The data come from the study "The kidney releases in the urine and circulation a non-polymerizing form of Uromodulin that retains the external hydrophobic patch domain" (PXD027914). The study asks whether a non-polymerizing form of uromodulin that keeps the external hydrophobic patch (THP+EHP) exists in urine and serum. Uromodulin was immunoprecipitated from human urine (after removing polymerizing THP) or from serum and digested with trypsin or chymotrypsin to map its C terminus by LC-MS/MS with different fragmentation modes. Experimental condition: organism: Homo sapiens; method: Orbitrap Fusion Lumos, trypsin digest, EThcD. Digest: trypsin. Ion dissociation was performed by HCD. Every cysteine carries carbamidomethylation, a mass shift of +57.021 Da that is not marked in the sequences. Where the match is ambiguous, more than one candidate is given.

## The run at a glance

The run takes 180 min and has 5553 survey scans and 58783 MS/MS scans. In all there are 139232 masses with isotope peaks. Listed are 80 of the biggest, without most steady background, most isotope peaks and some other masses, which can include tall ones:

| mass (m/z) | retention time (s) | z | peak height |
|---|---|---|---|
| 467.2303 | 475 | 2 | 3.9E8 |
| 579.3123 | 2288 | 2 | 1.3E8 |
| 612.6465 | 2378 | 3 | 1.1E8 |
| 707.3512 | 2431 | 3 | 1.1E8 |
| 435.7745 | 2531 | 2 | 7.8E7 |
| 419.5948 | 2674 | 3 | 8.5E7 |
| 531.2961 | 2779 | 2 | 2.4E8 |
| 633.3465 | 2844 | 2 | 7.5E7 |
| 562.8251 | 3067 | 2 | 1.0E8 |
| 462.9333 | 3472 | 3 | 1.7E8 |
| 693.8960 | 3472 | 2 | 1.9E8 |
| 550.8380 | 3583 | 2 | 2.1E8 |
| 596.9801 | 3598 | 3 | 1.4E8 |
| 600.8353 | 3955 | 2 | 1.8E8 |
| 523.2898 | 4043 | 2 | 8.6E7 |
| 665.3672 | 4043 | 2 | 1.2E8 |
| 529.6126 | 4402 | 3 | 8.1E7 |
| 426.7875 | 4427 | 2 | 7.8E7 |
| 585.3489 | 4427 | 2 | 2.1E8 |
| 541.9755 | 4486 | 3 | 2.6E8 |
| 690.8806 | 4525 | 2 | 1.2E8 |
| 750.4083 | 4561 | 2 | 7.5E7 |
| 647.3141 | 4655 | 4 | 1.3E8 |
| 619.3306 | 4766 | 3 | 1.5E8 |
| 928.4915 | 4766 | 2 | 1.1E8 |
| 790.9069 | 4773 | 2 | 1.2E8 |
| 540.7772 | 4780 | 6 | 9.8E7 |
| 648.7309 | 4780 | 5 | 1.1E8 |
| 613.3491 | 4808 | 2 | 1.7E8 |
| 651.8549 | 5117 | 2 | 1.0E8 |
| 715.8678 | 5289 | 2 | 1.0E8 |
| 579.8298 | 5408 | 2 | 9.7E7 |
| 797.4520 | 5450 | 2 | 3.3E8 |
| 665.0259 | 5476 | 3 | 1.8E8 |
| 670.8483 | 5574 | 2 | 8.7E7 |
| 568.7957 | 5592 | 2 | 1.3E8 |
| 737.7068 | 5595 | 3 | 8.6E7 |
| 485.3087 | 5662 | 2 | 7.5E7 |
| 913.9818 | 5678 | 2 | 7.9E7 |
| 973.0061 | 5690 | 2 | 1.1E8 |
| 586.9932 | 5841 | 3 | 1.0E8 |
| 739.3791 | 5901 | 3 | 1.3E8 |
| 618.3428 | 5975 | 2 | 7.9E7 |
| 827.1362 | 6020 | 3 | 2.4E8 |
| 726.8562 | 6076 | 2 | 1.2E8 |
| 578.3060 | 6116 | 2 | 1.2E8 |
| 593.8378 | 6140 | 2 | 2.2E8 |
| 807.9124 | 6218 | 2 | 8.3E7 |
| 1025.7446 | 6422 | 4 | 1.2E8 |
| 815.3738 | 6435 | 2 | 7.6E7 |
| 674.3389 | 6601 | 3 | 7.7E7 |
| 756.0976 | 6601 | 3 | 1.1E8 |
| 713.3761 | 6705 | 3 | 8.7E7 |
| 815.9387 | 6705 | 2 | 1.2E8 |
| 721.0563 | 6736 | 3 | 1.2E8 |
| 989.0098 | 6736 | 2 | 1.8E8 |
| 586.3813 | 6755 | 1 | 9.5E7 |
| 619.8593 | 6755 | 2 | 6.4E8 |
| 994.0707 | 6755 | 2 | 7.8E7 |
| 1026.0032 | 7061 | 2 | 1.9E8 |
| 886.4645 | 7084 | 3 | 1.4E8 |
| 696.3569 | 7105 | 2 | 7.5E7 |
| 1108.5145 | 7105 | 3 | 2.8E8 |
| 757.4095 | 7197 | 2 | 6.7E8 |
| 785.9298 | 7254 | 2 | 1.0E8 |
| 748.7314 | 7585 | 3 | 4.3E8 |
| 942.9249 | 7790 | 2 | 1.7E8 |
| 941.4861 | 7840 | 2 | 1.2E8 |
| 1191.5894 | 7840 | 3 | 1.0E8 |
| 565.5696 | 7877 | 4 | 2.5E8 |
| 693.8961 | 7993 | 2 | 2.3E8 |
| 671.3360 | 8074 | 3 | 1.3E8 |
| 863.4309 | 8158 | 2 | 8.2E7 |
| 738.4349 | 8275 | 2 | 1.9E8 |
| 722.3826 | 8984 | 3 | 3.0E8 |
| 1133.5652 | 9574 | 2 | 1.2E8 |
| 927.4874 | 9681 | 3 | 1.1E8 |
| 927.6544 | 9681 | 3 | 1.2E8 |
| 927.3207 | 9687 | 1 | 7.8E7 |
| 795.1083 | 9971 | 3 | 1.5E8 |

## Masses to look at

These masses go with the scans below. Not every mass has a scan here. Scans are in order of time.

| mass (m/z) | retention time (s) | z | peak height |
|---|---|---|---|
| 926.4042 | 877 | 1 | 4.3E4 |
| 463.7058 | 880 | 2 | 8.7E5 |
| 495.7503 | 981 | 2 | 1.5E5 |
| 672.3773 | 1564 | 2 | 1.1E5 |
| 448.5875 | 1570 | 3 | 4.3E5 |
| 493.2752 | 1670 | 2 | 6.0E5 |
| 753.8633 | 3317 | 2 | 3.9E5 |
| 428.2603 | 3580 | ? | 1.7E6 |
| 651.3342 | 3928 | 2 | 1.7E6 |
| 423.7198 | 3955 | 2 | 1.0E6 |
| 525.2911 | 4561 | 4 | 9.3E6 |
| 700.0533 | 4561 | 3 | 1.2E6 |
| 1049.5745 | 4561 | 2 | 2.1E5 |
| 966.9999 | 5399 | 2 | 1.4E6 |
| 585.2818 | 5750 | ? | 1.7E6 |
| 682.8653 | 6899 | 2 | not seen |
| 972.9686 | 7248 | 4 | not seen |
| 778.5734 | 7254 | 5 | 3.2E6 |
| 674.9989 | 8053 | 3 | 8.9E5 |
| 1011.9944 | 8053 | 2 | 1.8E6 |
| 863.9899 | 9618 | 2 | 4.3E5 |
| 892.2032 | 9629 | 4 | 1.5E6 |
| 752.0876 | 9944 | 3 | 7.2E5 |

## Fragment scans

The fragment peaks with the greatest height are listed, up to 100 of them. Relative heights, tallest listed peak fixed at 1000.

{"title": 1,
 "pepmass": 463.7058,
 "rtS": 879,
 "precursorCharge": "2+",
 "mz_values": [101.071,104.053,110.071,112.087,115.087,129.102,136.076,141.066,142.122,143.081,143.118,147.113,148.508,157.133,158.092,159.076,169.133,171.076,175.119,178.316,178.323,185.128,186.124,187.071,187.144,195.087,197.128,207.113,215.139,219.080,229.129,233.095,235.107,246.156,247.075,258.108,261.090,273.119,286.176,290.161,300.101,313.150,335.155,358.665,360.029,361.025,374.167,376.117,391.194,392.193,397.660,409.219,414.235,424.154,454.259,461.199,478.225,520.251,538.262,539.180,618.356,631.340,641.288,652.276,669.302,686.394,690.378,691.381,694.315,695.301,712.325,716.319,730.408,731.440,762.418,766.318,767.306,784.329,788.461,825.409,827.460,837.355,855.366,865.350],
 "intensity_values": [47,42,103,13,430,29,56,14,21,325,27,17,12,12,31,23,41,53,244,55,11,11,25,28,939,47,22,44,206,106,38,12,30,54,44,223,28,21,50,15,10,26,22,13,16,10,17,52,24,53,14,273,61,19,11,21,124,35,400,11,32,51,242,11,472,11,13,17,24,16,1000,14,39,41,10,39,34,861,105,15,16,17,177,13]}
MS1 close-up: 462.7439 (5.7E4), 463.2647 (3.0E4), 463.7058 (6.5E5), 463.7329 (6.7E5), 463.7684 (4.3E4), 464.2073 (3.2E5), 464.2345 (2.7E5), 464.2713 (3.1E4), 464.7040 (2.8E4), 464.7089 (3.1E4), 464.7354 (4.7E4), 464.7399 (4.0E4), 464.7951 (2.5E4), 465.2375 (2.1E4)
Peak identities: 175.12 = y1 | 391.19 = y3 | 538.26 = y4 | 669.30 = y5 | 335.16 = y5^2 | 855.37 = y7 | 187.07 = b2 | 258.11 = b3 | 158.09 = y1-NH3 | 374.17 = y3-NH3 | 520.25 = y4-H2O | 652.28 = y5-NH3 | 837.36 = y7-H2O | 159.08 = a2 | 104.05 = imm(M) | 112.09 = imm(R-NH3)
First choice: ADAMFSER, probability 90%
Another precursor seems to contribute: TIAYSTDR/2 at m/z 463.73, with 215.14 = b2 | 286.18 = b3 | 478.23 = y4 | 641.29 = y5 | 712.33 = y6 | 825.41 = y7

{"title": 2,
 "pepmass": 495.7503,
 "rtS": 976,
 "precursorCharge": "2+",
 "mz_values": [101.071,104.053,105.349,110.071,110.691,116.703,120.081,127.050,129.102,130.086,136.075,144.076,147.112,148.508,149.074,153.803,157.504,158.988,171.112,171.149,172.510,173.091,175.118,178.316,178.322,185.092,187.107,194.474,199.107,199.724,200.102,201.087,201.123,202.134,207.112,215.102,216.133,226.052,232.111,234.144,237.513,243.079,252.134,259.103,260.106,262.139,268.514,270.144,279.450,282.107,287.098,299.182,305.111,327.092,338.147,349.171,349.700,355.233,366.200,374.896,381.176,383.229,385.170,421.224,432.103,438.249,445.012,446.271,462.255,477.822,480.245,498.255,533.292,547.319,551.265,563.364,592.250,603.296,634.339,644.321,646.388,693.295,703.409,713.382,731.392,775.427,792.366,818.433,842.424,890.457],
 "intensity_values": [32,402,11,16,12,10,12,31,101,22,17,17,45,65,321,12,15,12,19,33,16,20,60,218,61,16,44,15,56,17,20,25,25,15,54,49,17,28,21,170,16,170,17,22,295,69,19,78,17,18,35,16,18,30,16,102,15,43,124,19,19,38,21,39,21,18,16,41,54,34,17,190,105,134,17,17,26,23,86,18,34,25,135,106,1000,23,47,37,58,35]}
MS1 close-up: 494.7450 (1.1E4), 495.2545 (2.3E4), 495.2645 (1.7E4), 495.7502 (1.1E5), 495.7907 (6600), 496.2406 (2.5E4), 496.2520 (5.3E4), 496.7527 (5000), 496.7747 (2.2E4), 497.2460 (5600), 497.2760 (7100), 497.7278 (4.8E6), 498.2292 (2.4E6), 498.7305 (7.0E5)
Peak identities: 147.11 = y1 | 234.14 = y2 | 349.17 = y3 | 462.26 = y4 | 533.29 = y5 | 634.34 = y6 | 731.39 = y7 | 366.20 = y7^2 | 260.11 = b2 | 129.10 = y1-H2O | 130.09 = y1-NH3 | 216.13 = y2-H2O | 713.38 = y7-H2O | 842.42 = y8-NH3 | 421.22 = y8-H2O^2 | 243.08 = b2-NH3 | 232.11 = a2 | 171.11 = PT-CO internal | 173.09 = TA internal | 199.11 = PT internal | 252.13 = PTA-H2O internal | 270.14 = PTA internal | 383.23 = PTAI internal | 498.26 = PTAID internal | 101.07 = imm(Q) | 104.05 = imm(M)
First choice: MQPTAIDSK, probability 99%

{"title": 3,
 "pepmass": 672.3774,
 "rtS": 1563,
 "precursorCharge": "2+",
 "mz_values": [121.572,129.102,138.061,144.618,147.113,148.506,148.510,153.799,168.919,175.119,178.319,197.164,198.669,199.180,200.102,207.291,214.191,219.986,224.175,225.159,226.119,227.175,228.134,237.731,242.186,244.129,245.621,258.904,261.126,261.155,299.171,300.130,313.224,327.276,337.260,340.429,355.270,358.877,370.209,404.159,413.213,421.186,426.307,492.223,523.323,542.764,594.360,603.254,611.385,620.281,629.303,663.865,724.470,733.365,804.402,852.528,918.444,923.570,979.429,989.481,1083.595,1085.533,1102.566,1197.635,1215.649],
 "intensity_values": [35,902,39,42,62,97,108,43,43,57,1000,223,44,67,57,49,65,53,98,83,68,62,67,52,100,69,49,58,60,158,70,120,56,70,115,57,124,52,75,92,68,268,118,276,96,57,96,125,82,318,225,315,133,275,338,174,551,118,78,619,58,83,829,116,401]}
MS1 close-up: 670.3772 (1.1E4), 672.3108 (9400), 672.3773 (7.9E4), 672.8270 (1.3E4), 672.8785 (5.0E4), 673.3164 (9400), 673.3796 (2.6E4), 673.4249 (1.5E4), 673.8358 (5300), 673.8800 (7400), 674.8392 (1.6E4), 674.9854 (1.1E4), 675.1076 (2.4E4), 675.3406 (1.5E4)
Peak identities: 147.11 = y1 | 261.16 = y2 | 421.19 = y3 | 492.22 = y4 | 620.28 = y5 | 733.37 = y6 | 804.40 = y7 | 918.44 = y8 | 989.48 = y9 | 1102.57 = y10 | 1215.65 = y11 | 242.19 = b2 | 355.27 = b3 | 426.31 = b4 | 611.39 = b6 | 724.47 = b7 | 852.53 = b8 | 923.57 = b9 | 1083.60 = b10 | 1197.64 = b11 | 129.10 = y1-H2O | 244.13 = y2-NH3 | 404.16 = y3-NH3 | 603.25 = y5-NH3 | 1085.53 = y10-NH3 | 224.18 = b2-H2O | 225.16 = b2-NH3 | 337.26 = b3-H2O | 523.32 = b5-NH3 | 594.36 = b6-NH3 | 214.19 = a2 | 327.28 = a3 | 663.87 = precursor-NH3^2 | 199.18 = LL-CO internal | 200.10 = QA internal | 227.18 = LL internal | 299.17 = LAN internal | 370.21 = LANA internal
First choice: KLLANAIQACNK, probability 99%

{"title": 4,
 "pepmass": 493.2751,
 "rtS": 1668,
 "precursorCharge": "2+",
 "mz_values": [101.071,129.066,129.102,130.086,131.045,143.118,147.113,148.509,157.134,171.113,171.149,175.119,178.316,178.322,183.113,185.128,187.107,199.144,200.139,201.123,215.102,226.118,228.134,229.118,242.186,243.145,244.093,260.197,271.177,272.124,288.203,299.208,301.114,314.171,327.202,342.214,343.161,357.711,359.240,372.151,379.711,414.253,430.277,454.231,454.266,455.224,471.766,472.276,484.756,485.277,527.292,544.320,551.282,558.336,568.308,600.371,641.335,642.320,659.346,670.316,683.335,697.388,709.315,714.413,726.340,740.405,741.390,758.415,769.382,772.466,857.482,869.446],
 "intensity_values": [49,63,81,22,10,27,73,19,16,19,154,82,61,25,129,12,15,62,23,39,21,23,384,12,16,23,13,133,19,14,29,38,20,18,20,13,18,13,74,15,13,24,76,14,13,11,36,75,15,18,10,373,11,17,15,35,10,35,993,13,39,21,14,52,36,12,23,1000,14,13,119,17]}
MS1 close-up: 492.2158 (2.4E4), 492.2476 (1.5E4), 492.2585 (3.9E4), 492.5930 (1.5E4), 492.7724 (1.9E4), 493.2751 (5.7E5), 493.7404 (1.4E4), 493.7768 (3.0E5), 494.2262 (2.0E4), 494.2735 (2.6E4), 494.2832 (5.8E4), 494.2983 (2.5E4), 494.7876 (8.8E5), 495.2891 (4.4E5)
Peak identities: 175.12 = y1 | 288.20 = y2 | 359.24 = y3 | 430.28 = y4 | 544.32 = y5 | 659.35 = y6 | 758.42 = y7 | 379.71 = y7^2 | 857.48 = y8 | 129.07 = b2 | 228.13 = b3 | 327.20 = b4 | 271.18 = y2-NH3 | 342.21 = y3-NH3 | 527.29 = y5-NH3 | 641.34 = y6-H2O | 642.32 = y6-NH3 | 740.41 = y7-H2O | 741.39 = y7-NH3 | 101.07 = a2 | 200.14 = a3 | 299.21 = a4 | 143.12 = AV-CO internal | 157.13 = AL-CO internal | 171.11 = AV internal | 171.15 = VV-CO internal | 185.13 = AL internal | 187.11 = VD-CO internal | 199.14 = VV internal | 215.10 = VD internal | 301.11 = DNA internal | 314.17 = VVD internal | 372.15 = DNAA internal
First choice: GAVVDNAALR, probability 99%

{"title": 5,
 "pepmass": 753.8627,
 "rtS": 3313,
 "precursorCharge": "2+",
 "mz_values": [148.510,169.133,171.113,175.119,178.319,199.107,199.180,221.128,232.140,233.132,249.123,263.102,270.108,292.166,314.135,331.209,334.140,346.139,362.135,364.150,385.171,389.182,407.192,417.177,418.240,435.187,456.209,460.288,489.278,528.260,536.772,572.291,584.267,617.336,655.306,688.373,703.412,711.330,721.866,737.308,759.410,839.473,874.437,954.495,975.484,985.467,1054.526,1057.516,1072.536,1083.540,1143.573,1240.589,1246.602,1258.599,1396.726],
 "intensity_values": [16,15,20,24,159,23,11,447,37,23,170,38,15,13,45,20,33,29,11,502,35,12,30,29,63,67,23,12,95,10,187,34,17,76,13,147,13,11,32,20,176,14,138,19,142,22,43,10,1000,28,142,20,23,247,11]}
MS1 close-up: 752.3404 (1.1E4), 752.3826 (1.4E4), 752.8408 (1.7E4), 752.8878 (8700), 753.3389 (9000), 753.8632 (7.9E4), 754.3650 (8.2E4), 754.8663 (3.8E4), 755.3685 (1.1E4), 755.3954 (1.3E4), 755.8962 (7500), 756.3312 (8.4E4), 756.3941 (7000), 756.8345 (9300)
Peak identities: 175.12 = y1 | 232.14 = y2 | 331.21 = y3 | 418.24 = y4 | 489.28 = y5 | 617.34 = y6 | 688.37 = y7 | 759.41 = y8 | 874.44 = y9 | 975.48 = y10 | 1072.54 = y11 | 536.77 = y11^2 | 1143.57 = y12 | 572.29 = y12^2 | 1258.60 = y13 | 249.12 = b2 | 364.15 = b3 | 435.19 = b4 | 1054.53 = y11-H2O | 528.26 = y11-NH3^2 | 1240.59 = y13-H2O | 346.14 = b3-H2O | 417.18 = b4-H2O | 221.13 = a2 | 407.19 = a4 | 171.11 = PT-CO internal | 199.11 = PT internal | 263.10 = FD internal | 314.14 = PTD internal | 334.14 = FDA internal | 385.17 = DAPT internal | 456.21 = PTDAA internal | 584.27 = PTDAAQ internal
First choice: TFDAPTDAAQASVGR, probability 99%

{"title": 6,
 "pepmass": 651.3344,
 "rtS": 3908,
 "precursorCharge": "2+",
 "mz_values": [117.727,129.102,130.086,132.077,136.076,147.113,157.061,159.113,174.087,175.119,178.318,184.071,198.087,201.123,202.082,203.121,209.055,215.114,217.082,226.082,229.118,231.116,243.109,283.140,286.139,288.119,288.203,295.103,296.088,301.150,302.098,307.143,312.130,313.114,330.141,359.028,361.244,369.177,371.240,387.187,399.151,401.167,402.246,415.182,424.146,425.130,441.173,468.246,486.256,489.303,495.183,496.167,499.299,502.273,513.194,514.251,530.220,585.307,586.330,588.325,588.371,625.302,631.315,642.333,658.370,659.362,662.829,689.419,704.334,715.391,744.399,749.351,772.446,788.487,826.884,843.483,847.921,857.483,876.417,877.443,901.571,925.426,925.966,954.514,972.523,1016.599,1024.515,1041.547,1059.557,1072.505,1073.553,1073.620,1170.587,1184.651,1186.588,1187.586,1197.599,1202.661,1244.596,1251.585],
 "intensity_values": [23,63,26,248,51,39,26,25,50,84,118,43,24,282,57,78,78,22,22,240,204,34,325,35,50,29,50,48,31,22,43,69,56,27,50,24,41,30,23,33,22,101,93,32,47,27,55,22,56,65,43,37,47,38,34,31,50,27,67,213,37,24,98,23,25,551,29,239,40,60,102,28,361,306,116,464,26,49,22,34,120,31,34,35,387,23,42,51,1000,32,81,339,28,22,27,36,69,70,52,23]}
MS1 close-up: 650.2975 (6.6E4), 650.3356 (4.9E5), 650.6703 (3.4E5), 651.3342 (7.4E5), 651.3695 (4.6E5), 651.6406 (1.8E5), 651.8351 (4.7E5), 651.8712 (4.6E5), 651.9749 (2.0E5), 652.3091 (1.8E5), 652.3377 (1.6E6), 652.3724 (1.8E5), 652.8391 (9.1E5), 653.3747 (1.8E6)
Peak identities: 175.12 = y1 | 288.20 = y2 | 402.25 = y3 | 588.33 = y4 | 659.36 = y5 | 772.45 = y6 | 843.48 = y7 | 972.52 = y8 | 1059.56 = y9 | 243.11 = b2 | 330.14 = b3 | 530.22 = b5 | 954.51 = y8-H2O | 1041.55 = y9-H2O | 1170.59 = y10-NH3 | 585.31 = y10-H2O^2 | 226.08 = b2-NH3 | 312.13 = b3-H2O | 313.11 = b3-NH3 | 441.17 = b4-H2O | 513.19 = b5-NH3 | 215.11 = a2 | 642.33 = precursor-H2O^2 | 217.08 = SE internal | 288.12 = SEA internal
First choice: NQSEAIAWNLR, probability 99%
Another precursor seems to contribute: NSVSGTYGYFKEEALCK/3 at m/z 651.64, with 147.11 = y1 | 202.08 = b2 | 301.15 = b3 | 307.14 = y2 | 749.35 = y6 | 877.44 = y7 | 1024.52 = y8 | 1244.60 = y10

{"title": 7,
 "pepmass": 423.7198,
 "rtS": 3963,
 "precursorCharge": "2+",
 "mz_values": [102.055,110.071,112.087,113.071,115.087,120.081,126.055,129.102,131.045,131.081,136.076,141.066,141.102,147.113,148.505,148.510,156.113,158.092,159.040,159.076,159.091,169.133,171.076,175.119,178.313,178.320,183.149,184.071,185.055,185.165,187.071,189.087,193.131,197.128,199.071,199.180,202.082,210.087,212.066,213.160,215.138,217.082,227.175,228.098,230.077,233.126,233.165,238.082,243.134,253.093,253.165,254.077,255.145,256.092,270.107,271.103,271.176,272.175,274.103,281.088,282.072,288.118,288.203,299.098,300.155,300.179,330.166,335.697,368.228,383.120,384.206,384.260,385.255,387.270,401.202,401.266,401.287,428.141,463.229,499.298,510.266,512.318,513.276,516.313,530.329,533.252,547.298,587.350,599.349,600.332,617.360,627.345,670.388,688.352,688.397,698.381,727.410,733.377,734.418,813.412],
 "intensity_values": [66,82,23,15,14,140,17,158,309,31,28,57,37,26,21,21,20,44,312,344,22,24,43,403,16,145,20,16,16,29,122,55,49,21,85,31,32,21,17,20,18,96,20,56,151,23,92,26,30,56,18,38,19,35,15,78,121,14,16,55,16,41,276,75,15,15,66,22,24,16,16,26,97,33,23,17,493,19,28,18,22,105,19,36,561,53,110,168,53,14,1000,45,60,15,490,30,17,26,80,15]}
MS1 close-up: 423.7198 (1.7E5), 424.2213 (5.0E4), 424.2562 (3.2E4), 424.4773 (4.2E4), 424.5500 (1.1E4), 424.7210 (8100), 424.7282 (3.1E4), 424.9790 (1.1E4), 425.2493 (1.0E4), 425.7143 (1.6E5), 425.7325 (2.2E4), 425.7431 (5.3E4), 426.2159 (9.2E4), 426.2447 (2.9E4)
Peak identities: 175.12 = y1 | 288.20 = y2 | 401.29 = y3 | 530.33 = y4 | 617.36 = y5 | 688.40 = y6 | 159.04 = b1 | 230.08 = b2 | 158.09 = y1-NH3 | 271.18 = y2-NH3 | 384.26 = y3-NH3 | 512.32 = y4-H2O | 599.35 = y5-H2O | 600.33 = y5-NH3 | 300.18 = y5-H2O^2 | 670.39 = y6-H2O | 335.70 = y6-H2O^2 | 212.07 = b2-H2O | 299.10 = b3-H2O | 428.14 = b4-H2O | 131.05 = a1 | 202.08 = a2 | 131.08 = AS-CO internal | 141.07 = AS-H2O internal | 159.08 = AS internal | 189.09 = SE-CO internal | 199.07 = SE-H2O internal | 199.18 = LL-CO internal | 215.14 = EL-CO internal | 217.08 = SE internal | 227.18 = LL internal | 243.13 = EL internal | 270.11 = ASE-H2O internal | 288.12 = ASE internal | 330.17 = SEL internal | 401.20 = ASEL internal | 102.06 = imm(E) | 112.09 = imm(R-NH3)
First choice: [Carbamyl]-DASELLR, probability 75%; alternatively [Carbamyl]-DASELIR, probability 10%
I/L variants: identical fragment masses.

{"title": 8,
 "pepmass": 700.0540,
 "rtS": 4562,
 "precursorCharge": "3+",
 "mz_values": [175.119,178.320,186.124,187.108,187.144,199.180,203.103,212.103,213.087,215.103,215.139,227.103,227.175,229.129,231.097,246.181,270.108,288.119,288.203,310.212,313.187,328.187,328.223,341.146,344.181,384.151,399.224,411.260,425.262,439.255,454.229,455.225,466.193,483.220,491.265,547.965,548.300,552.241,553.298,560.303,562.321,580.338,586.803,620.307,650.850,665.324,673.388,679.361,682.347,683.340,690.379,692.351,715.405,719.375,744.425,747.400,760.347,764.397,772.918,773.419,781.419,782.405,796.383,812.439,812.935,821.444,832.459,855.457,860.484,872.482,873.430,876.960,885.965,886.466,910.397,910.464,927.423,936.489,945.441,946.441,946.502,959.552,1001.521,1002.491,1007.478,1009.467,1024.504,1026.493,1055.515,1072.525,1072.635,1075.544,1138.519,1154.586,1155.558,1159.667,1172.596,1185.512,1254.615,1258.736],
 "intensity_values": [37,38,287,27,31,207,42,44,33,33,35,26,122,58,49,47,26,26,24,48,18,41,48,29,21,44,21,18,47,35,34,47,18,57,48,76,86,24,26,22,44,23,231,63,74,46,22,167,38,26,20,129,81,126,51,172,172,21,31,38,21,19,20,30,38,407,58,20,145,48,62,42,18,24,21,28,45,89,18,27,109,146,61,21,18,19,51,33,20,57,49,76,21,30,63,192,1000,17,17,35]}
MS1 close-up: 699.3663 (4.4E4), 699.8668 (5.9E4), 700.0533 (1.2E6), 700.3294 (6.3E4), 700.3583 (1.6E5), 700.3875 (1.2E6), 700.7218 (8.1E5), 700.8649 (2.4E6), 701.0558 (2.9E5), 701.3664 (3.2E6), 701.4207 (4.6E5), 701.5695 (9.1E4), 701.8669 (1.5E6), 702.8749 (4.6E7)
Peak identities: 175.12 = y1 | 288.20 = y2 | 425.26 = y3 | 562.32 = y4 | 690.38 = y5 | 747.40 = y6 | 860.48 = y7 | 959.55 = y8 | 1072.64 = y9 | 1159.67 = y10 | 580.34 = y10^2 | 1258.74 = y11 | 715.41 = y13^2 | 772.92 = y14^2 | 821.44 = y15^2 | 885.97 = y16^2 | 936.49 = y17^2 | 227.18 = b2 | 328.22 = b3 | 812.44 = y15-H2O^2 | 812.94 = y15-NH3^2 | 876.96 = y16-H2O^2 | 310.21 = b3-H2O | 439.26 = b4-H2O | 199.18 = a2 | 270.11 = PDG internal | 344.18 = LTE internal | 384.15 = PDGN internal | 483.22 = PDGNV internal | 773.42 = y14^2 13C | 886.47 = y16^2 13C
First choice: LLTEPDGNVSIVLGQHHIR, probability 99%

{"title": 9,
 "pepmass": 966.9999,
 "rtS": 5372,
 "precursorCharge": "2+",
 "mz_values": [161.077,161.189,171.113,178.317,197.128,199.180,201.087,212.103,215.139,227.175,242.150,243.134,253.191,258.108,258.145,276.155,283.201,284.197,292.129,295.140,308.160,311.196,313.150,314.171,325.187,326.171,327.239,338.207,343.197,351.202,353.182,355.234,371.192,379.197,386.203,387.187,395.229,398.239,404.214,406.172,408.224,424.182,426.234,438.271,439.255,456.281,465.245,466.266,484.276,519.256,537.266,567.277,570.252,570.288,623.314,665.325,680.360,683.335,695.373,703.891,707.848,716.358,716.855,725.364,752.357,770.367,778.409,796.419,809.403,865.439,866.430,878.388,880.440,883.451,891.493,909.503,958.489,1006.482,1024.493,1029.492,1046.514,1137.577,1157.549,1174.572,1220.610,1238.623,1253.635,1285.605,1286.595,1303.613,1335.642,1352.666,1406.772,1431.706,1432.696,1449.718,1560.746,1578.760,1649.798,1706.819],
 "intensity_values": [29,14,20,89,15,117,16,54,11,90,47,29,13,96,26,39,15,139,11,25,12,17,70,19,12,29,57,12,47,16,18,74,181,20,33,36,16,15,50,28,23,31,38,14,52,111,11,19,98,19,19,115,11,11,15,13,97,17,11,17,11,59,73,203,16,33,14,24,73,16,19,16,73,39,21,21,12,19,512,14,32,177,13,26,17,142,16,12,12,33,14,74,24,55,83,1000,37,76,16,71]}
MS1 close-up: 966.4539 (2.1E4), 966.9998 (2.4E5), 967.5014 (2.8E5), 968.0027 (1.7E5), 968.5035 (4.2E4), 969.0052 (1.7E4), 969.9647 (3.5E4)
Peak identities: 276.16 = y2 | 404.21 = y3 | 567.28 = y4 | 680.36 = y5 | 809.40 = y6 | 880.44 = y7 | 1024.49 = y9 | 1137.58 = y10 | 1238.62 = y11 | 1352.67 = y12 | 1449.72 = y13 | 725.36 = y13^2 | 1578.76 = y14 | 1649.80 = y15 | 1706.82 = y16 | 227.18 = b2 | 284.20 = b3 | 355.23 = b4 | 484.28 = b5 | 695.37 = b7 | 796.42 = b8 | 909.50 = b9 | 1253.64 = b13 | 258.15 = y2-H2O | 386.20 = y3-H2O | 387.19 = y3-NH3 | 1006.48 = y9-H2O | 1220.61 = y11-H2O | 1335.64 = y12-NH3 | 1431.71 = y13-H2O | 1432.70 = y13-NH3 | 716.36 = y13-H2O^2 | 716.86 = y13-NH3^2 | 1560.75 = y14-H2O | 466.27 = b5-H2O | 778.41 = b8-H2O | 891.49 = b9-H2O | 199.18 = a2 | 327.24 = a4 | 456.28 = a5 | 958.49 = precursor-NH3^2 | 171.11 = LG internal | 197.13 = TL-H2O internal | 201.09 = AE internal | 212.10 = PN internal | 215.14 = TL internal | 242.15 = LGA internal | 243.13 = EL internal | 258.11 = QE internal | 292.13 = YQ internal | 295.14 = PNT-H2O internal | 313.15 = PNT internal | 314.17 = AEL internal | 371.19 = LGAE internal | 426.23 = PNTL internal | 570.29 = PNTLGS internal
First choice: LLGAEPNTLGSAELYQEK, probability 75%; alternatively LIGAEPNTLGSAELYQEK, probability 25%
I/L variants: identical fragment masses.

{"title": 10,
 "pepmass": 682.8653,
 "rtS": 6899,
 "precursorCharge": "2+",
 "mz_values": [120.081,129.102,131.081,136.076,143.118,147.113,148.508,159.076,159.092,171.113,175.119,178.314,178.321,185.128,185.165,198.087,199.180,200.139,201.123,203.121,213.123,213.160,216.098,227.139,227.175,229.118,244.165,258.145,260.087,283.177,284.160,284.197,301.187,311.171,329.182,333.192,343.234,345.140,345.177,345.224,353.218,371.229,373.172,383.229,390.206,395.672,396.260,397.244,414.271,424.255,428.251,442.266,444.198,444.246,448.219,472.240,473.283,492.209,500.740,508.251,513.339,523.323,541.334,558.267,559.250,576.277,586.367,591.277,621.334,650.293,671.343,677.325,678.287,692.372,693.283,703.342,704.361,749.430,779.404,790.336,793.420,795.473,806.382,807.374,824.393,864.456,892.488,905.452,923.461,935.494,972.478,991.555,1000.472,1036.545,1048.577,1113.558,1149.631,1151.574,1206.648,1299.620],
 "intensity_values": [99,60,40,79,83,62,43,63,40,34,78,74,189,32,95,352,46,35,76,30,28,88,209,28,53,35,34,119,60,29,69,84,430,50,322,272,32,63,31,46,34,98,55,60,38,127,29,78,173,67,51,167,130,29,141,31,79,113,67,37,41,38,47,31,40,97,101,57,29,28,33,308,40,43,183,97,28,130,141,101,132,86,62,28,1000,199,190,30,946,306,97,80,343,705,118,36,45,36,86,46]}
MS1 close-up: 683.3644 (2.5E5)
Peak identities: 147.11 = y1 | 333.19 = y2 | 448.22 = y3 | 576.28 = y4 | 677.33 = y5 | 824.39 = y6 | 923.46 = y7 | 1036.55 = y8 | 1149.63 = y9 | 1206.65 = y10 | 159.08 = b2 | 216.10 = b3 | 329.18 = b4 | 442.27 = b5 | 541.33 = b6 | 129.10 = y1-H2O | 558.27 = y4-H2O | 559.25 = y4-NH3 | 806.38 = y6-H2O | 807.37 = y6-NH3 | 905.45 = y7-H2O | 198.09 = b3-H2O | 311.17 = b4-H2O | 424.26 = b5-H2O | 523.32 = b6-H2O | 131.08 = a2 | 301.19 = a4 | 414.27 = a5 | 513.34 = a6 | 143.12 = GL-CO internal | 171.11 = GL internal | 185.17 = LV-CO internal | 199.18 = LL-CO internal | 213.16 = LV internal | 227.18 = LL internal | 258.15 = SGL internal | 284.20 = GLL internal | 345.14 = TQD internal | 371.23 = SGLL internal | 492.21 = FTQD internal | 120.08 = imm(F) | 159.09 = imm(W)
First choice: ASGLLVFTQDWK, probability 99%
Another precursor seems to contribute: YRDEEPPLIADYIQAVR/3 at m/z 683.35, with 175.12 = y1 | 345.22 = y3 | 473.28 = y4 | 586.37 = y5 | 693.28 = b5 | 749.43 = y6 | 790.34 = b6 | 864.46 = y7 | 935.49 = y8 | 1000.47 = b8 | 1048.58 = y9 | 1113.56 = b9 | 1299.62 = b11

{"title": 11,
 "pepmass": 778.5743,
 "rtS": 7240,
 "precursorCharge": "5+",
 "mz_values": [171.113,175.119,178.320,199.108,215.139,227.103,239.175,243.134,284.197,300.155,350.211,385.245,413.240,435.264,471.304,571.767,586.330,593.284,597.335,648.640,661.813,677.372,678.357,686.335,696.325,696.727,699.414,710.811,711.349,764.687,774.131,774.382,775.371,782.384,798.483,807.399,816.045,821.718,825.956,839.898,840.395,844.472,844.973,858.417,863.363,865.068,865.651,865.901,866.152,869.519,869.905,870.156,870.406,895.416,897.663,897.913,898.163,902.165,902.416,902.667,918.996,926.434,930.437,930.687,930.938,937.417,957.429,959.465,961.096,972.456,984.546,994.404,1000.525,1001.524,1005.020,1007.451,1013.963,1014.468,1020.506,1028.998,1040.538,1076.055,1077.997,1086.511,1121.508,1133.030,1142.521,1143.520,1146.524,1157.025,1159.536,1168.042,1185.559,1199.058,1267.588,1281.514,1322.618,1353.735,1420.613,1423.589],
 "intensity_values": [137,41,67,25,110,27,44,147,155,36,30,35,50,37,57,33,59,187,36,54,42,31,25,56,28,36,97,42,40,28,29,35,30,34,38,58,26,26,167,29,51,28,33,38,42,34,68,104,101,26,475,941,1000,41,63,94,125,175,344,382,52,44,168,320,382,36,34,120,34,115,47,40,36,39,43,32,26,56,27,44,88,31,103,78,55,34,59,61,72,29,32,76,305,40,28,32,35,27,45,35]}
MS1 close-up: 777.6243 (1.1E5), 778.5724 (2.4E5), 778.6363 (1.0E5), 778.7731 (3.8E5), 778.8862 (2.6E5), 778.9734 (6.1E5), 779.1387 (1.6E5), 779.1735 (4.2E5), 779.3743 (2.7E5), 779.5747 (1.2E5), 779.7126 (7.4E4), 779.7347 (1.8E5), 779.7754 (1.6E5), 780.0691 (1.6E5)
Peak identities: 175.12 = y1 | 711.35 = y5 | 858.42 = y6 | 959.47 = y7 | 1185.56 = y9 | 593.28 = y9^2 | 1322.62 = y10 | 661.81 = y10^2 | 782.38 = y12^2 | 839.90 = y13^2 | 972.46 = y15^2 | 648.64 = y15^3 | 1029.00 = y16^2 | 686.34 = y16^3 | 1086.51 = y17^2 | 1168.04 = y18^2 | 821.72 = y19^3 | 1159.54 = y28^3 | 171.11 = b2 | 284.20 = b3 | 413.24 = b4 | 895.42 = y14-NH3^2 | 1078.00 = y17-NH3^2 | 385.25 = a4 | 597.34 = PTRLE internal | 840.40 = y13^2 13C
First choice: GLLEPTRLEAGCEQYDLHQDLQHPETFYMLER, probability 99%

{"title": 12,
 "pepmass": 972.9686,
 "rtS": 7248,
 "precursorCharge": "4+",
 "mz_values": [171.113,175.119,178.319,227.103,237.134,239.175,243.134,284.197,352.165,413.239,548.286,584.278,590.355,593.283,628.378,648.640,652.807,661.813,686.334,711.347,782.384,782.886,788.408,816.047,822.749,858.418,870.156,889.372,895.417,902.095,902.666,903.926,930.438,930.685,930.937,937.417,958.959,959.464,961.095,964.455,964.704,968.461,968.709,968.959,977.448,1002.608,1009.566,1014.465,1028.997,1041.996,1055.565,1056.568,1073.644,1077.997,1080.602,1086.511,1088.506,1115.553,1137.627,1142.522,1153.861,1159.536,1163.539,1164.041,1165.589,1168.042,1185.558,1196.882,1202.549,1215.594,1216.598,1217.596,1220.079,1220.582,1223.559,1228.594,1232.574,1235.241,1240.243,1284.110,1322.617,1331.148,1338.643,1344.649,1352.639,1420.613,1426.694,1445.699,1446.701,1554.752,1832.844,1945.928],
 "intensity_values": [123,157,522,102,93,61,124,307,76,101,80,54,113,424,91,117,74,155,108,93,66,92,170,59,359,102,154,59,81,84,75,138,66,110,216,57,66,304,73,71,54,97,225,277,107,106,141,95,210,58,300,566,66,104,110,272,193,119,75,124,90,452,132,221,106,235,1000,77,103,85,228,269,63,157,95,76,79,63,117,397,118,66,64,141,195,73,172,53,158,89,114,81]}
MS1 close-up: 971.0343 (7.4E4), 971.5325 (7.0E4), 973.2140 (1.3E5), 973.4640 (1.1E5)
The same neutral mass as scan 11, at another charge and at about the same time. Recurring here: scan 11's y10^2, y12^2, y15^3, y16^2, y16^3, y17^2, y18^2 and y28^3.
Peak identities: 175.12 = y1 | 548.29 = y4 | 711.35 = y5 | 858.42 = y6 | 959.46 = y7 | 1088.51 = y8 | 1185.56 = y9 | 593.28 = y9^2 | 1322.62 = y10 | 661.81 = y10^2 | 782.38 = y12^2 | 903.93 = y14^2 | 648.64 = y15^3 | 1029.00 = y16^2 | 686.33 = y16^3 | 1086.51 = y17^2 | 1168.04 = y18^2 | 1159.54 = y28^3 | 1202.55 = y29^3 | 1240.24 = y30^3 | 930.44 = y30^4 | 171.11 = b2 | 284.20 = b3 | 413.24 = b4 | 1009.57 = b9 | 1080.60 = b10 | 1137.63 = b11 | 1426.69 = b13 | 1554.75 = b14 | 1832.84 = b16 | 1945.93 = b17 | 1042.00 = b18^2 | 1163.54 = b20^2 | 1220.08 = b21^2 | 1284.11 = b22^2 | 1352.64 = b23^2 | 902.10 = b23^3 | 584.28 = y9-H2O^2 | 652.81 = y10-H2O^2 | 895.42 = y14-NH3^2 | 1078.00 = y17-NH3^2 | 1223.56 = y19-NH3^2 | 964.46 = b17-H2O^2 | 968.46 = precursor-H2O^4 | 968.71 = precursor-NH3^4 | 227.10 = EP internal | 243.13 = LE internal | 782.89 = y12^2 13C | 930.69 = y30^4 13C | 930.94 = y30^4 13C2 | 968.96 = precursor-NH3^4 13C | 1164.04 = b20^2 13C | 1220.58 = b21^2 13C
First choice: GLLEPTRLEAGCEQYDLHQDLQHPETFYMLER, probability 99%

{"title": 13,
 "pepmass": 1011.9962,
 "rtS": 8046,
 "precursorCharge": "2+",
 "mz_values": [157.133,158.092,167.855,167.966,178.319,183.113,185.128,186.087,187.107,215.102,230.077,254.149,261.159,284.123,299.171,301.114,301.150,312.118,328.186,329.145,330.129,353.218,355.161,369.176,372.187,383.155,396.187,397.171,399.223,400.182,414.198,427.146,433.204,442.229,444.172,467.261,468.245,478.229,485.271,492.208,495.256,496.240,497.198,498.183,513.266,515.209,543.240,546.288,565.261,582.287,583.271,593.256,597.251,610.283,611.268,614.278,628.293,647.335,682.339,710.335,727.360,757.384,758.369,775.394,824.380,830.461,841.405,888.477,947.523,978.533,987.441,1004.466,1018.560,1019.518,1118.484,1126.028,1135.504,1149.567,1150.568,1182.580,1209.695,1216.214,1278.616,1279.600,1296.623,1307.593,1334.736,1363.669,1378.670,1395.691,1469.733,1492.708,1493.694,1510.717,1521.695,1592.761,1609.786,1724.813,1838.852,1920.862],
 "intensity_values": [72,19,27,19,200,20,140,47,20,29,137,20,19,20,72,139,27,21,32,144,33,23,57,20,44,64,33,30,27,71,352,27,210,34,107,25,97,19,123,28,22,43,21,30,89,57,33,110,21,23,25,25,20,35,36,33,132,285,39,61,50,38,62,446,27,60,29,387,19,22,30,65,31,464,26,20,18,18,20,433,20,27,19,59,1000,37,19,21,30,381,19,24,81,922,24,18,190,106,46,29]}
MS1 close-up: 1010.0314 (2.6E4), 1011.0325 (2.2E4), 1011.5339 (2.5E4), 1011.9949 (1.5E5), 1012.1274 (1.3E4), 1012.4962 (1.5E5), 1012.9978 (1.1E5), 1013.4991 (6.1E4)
Peak identities: 433.20 = y3 | 546.29 = y4 | 647.34 = y5 | 775.39 = y6 | 888.48 = y7 | 1019.52 = y8 | 1182.58 = y9 | 1296.62 = y10 | 1395.69 = y11 | 1510.72 = y12 | 1609.79 = y13 | 1724.81 = y14 | 1838.85 = y15 | 185.13 = b2 | 299.17 = b3 | 414.20 = b4 | 513.27 = b5 | 628.29 = b6 | 727.36 = b7 | 841.41 = b8 | 1004.47 = b9 | 1135.50 = b10 | 757.38 = y6-H2O | 758.37 = y6-NH3 | 1278.62 = y10-H2O | 1279.60 = y10-NH3 | 1378.67 = y11-NH3 | 1492.71 = y12-H2O | 1493.69 = y12-NH3 | 1592.76 = y13-NH3 | 396.19 = b4-H2O | 397.17 = b4-NH3 | 495.26 = b5-H2O | 496.24 = b5-NH3 | 610.28 = b6-H2O | 611.27 = b6-NH3 | 710.34 = b7-NH3 | 824.38 = b8-NH3 | 987.44 = b9-NH3 | 1118.48 = b10-NH3 | 157.13 = a2 | 485.27 = a5 | 158.09 = AN-CO internal | 186.09 = AN internal | 187.11 = DV-CO internal | 215.10 = DV internal | 230.08 = ND internal | 301.11 = AND internal | 329.15 = NDV internal | 330.13 = DVD internal | 400.18 = ANDV internal | 444.17 = NDVD internal | 492.21 = DVNY internal
First choice: LANDVDVNYMIQTLREE, probability 99%

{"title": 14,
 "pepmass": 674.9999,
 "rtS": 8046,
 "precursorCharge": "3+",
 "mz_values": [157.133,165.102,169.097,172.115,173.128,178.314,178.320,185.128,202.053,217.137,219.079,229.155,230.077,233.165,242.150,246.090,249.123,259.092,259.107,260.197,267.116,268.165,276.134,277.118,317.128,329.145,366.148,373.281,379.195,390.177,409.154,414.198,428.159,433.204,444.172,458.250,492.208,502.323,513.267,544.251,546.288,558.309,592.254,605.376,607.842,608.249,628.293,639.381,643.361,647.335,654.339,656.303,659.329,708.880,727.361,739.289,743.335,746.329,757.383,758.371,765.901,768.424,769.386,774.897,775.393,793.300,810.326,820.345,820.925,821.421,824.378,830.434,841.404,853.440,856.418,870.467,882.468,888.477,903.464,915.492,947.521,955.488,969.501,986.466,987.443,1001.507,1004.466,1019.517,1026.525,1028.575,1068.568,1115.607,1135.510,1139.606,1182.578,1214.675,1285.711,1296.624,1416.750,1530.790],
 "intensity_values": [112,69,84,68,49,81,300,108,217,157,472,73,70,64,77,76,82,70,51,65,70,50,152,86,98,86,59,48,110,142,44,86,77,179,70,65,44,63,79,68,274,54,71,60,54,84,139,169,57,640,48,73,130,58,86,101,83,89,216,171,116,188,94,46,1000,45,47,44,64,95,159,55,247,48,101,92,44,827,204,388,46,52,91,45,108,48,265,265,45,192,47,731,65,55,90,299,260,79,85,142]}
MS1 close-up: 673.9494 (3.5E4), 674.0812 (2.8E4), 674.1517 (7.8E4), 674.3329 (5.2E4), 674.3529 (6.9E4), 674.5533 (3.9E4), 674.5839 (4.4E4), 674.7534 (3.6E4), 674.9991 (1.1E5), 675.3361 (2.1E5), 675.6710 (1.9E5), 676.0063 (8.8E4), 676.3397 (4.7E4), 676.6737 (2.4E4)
Same neutral mass as scan 13, at another charge and at about the same time. The peaks in common include scan 13's y3, y4, y5, y6, y7, y8, y9 and y10.
Peak identities: 433.20 = y3 | 546.29 = y4 | 647.34 = y5 | 775.39 = y6 | 888.48 = y7 | 1019.52 = y8 | 1182.58 = y9 | 1296.62 = y10 | 185.13 = b2 | 414.20 = b4 | 513.27 = b5 | 628.29 = b6 | 727.36 = b7 | 841.40 = b8 | 1004.47 = b9 | 1135.51 = b10 | 259.09 = y2-H2O | 757.38 = y6-H2O | 758.37 = y6-NH3 | 379.20 = y6-H2O^2 | 870.47 = y7-H2O | 1001.51 = y8-H2O | 824.38 = b8-NH3 | 986.47 = b9-H2O | 987.44 = b9-NH3 | 157.13 = a2 | 230.08 = ND internal | 242.15 = IQ internal | 329.15 = NDV internal | 409.15 = NYM internal | 444.17 = NDVD internal | 492.21 = DVNY internal
First choice: LANDVDVNYMIQTLREE, probability 99%
Another precursor seems to contribute: AM[Oxidation]FQNMAVSLFEHELIK/3 at m/z 675.34, with 219.08 = b2 | 260.20 = y2 | 366.15 = b3 | 373.28 = y3 | 502.32 = y4 | 608.25 = b5 | 639.38 = y5 | 739.29 = b6 | 768.42 = y6 | 810.33 = b7 | 915.49 = y7 | 1028.58 = y8 | 1115.61 = y9 | 1214.68 = y10 | 1285.71 = y11 | 1416.75 = y12 | 1530.79 = y13

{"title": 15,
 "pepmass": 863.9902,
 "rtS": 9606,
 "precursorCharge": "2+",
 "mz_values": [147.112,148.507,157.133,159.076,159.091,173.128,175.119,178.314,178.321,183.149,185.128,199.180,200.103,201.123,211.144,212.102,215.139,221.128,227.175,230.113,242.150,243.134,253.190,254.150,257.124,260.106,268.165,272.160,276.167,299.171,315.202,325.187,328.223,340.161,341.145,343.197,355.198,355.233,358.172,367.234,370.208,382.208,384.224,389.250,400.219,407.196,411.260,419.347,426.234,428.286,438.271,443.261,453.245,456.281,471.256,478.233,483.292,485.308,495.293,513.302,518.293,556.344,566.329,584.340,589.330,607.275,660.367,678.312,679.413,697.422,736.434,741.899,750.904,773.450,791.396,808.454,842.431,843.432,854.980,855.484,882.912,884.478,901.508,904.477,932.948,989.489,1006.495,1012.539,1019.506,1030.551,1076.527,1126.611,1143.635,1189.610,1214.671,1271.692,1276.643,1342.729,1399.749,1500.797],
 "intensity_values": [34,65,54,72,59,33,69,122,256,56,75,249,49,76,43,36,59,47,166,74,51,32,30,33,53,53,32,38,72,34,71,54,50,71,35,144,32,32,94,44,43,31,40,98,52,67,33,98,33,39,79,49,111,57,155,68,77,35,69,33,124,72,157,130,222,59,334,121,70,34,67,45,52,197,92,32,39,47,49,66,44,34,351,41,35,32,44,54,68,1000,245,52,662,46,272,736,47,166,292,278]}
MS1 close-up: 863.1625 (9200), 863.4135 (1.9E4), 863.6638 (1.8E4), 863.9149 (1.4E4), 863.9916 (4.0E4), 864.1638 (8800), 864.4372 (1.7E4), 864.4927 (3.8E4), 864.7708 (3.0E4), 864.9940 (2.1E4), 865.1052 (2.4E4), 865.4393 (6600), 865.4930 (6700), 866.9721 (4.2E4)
Peak identities: 175.12 = y1 | 276.17 = y2 | 389.25 = y3 | 518.29 = y4 | 589.33 = y5 | 660.37 = y6 | 773.45 = y7 | 901.51 = y8 | 1030.55 = y9 | 1143.64 = y10 | 1214.67 = y11 | 1271.69 = y12 | 1342.73 = y13 | 1399.75 = y14 | 1500.80 = y15 | 750.90 = y15^2 | 227.18 = b2 | 328.22 = b3 | 456.28 = b5 | 513.30 = b6 | 584.34 = b7 | 697.42 = b8 | 884.48 = y8-NH3 | 1012.54 = y9-H2O | 1126.61 = y10-NH3 | 741.90 = y15-H2O^2 | 367.23 = b4-H2O | 438.27 = b5-H2O | 495.29 = b6-H2O | 566.33 = b7-H2O | 679.41 = b8-H2O | 808.45 = b9-H2O | 199.18 = a2 | 428.29 = a5 | 485.31 = a6 | 556.34 = a7 | 854.98 = precursor-H2O^2 | 157.13 = AI-CO internal | 159.08 = TG internal | 185.13 = AI internal | 200.10 = AGA internal | 212.10 = TGA-H2O internal | 215.14 = LT internal | 230.11 = TGA internal | 242.15 = QL internal | 243.13 = IE internal | 254.15 = LTG-H2O internal | 257.12 = GAGA internal | 272.16 = LTG internal | 343.20 = LTGA internal | 384.22 = QLAA internal | 855.48 = precursor-H2O^2 13C
First choice: LLTGAGAIEQLAAELTR, probability 75%; alternatively LITGAGAIEQLAAELTR, probability 25%
I/L variants: identical fragment masses.

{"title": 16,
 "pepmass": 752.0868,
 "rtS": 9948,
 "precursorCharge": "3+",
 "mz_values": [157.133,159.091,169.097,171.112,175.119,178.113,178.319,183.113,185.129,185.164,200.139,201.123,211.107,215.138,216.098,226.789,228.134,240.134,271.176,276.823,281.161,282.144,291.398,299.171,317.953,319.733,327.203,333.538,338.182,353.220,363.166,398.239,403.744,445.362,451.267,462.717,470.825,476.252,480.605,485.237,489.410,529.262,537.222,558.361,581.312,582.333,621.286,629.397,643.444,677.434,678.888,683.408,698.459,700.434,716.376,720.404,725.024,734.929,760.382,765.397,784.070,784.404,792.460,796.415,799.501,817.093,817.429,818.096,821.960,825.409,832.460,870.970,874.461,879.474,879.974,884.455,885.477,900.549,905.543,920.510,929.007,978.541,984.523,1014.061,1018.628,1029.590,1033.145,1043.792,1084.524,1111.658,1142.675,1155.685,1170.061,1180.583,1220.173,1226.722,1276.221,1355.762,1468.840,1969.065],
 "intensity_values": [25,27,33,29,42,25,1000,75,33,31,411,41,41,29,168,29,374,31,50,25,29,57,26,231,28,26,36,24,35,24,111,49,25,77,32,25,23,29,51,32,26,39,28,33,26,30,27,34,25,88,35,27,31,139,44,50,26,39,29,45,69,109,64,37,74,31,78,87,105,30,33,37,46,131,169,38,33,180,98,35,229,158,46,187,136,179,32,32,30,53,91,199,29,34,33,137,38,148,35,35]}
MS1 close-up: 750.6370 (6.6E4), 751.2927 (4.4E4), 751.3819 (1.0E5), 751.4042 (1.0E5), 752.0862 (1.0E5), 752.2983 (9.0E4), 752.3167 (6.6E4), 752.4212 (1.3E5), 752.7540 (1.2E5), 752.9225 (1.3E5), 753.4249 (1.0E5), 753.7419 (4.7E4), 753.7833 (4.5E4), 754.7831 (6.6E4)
Peak identities: 175.12 = y1 | 338.18 = y2 | 451.27 = y3 | 677.43 = y5 | 792.46 = y6 | 905.54 = y7 | 1018.63 = y8 | 1155.69 = y9 | 1226.72 = y10 | 1355.76 = y11 | 1468.84 = y12 | 734.93 = y12^2 | 821.96 = y14^2 | 879.47 = y15^2 | 929.01 = y16^2 | 978.54 = y17^2 | 1014.06 = y18^2 | 228.13 = b2 | 299.17 = b3 | 398.24 = b4 | 211.11 = b2-NH3 | 281.16 = b3-H2O | 282.14 = b3-NH3 | 200.14 = a2 | 271.18 = a3 | 157.13 = LA-CO internal | 171.11 = AV internal | 183.11 = SI-H2O internal | 185.13 = LA internal | 201.12 = SI internal | 879.97 = y15^2 13C
First choice: NLAVVDSSIEAHLLDLLIYR, probability 99%
Another precursor seems to contribute: TNFLETVAAALNLK/2 at m/z 752.92, with 216.10 = b2 | 363.17 = b3 | 476.25 = b4 | 558.36 = y5 | 629.40 = y6 | 700.43 = y7 | 799.50 = y8 | 900.55 = y9 | 1029.59 = y10 | 1142.68 = y11

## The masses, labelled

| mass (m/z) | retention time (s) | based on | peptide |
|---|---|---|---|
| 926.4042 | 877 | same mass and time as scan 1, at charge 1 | ADAMFSER |
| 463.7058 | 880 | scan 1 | ADAMFSER |
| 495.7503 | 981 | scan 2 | MQPTAIDSK |
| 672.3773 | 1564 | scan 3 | KLLANAIQACNK |
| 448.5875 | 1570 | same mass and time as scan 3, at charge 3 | KLLANAIQACNK |
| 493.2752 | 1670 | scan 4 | GAVVDNAALR |
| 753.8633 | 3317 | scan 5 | TFDAPTDAAQASVGR |
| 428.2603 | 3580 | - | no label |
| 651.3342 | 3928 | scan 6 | NQSEAIAWNLR |
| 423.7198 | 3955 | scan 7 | [Carbamyl]-DASELLR (I or L uncertain) |
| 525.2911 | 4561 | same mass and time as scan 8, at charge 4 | LLTEPDGNVSIVLGQHHIR |
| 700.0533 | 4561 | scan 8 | LLTEPDGNVSIVLGQHHIR |
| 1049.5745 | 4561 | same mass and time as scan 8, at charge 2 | LLTEPDGNVSIVLGQHHIR |
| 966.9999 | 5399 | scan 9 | LLGAEPNTLGSAELYQEK (I or L uncertain) |
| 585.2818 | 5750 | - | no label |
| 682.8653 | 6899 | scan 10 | ASGLLVFTQDWK |
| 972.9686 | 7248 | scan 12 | GLLEPTRLEAGCEQYDLHQDLQHPETFYMLER |
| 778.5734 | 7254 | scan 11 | GLLEPTRLEAGCEQYDLHQDLQHPETFYMLER |
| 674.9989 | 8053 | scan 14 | LANDVDVNYMIQTLREE |
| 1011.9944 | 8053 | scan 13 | LANDVDVNYMIQTLREE |
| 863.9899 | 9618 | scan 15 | LLTGAGAIEQLAAELTR (I or L uncertain) |
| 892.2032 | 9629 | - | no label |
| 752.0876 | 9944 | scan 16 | NLAVVDSSIEAHLLDLLIYR |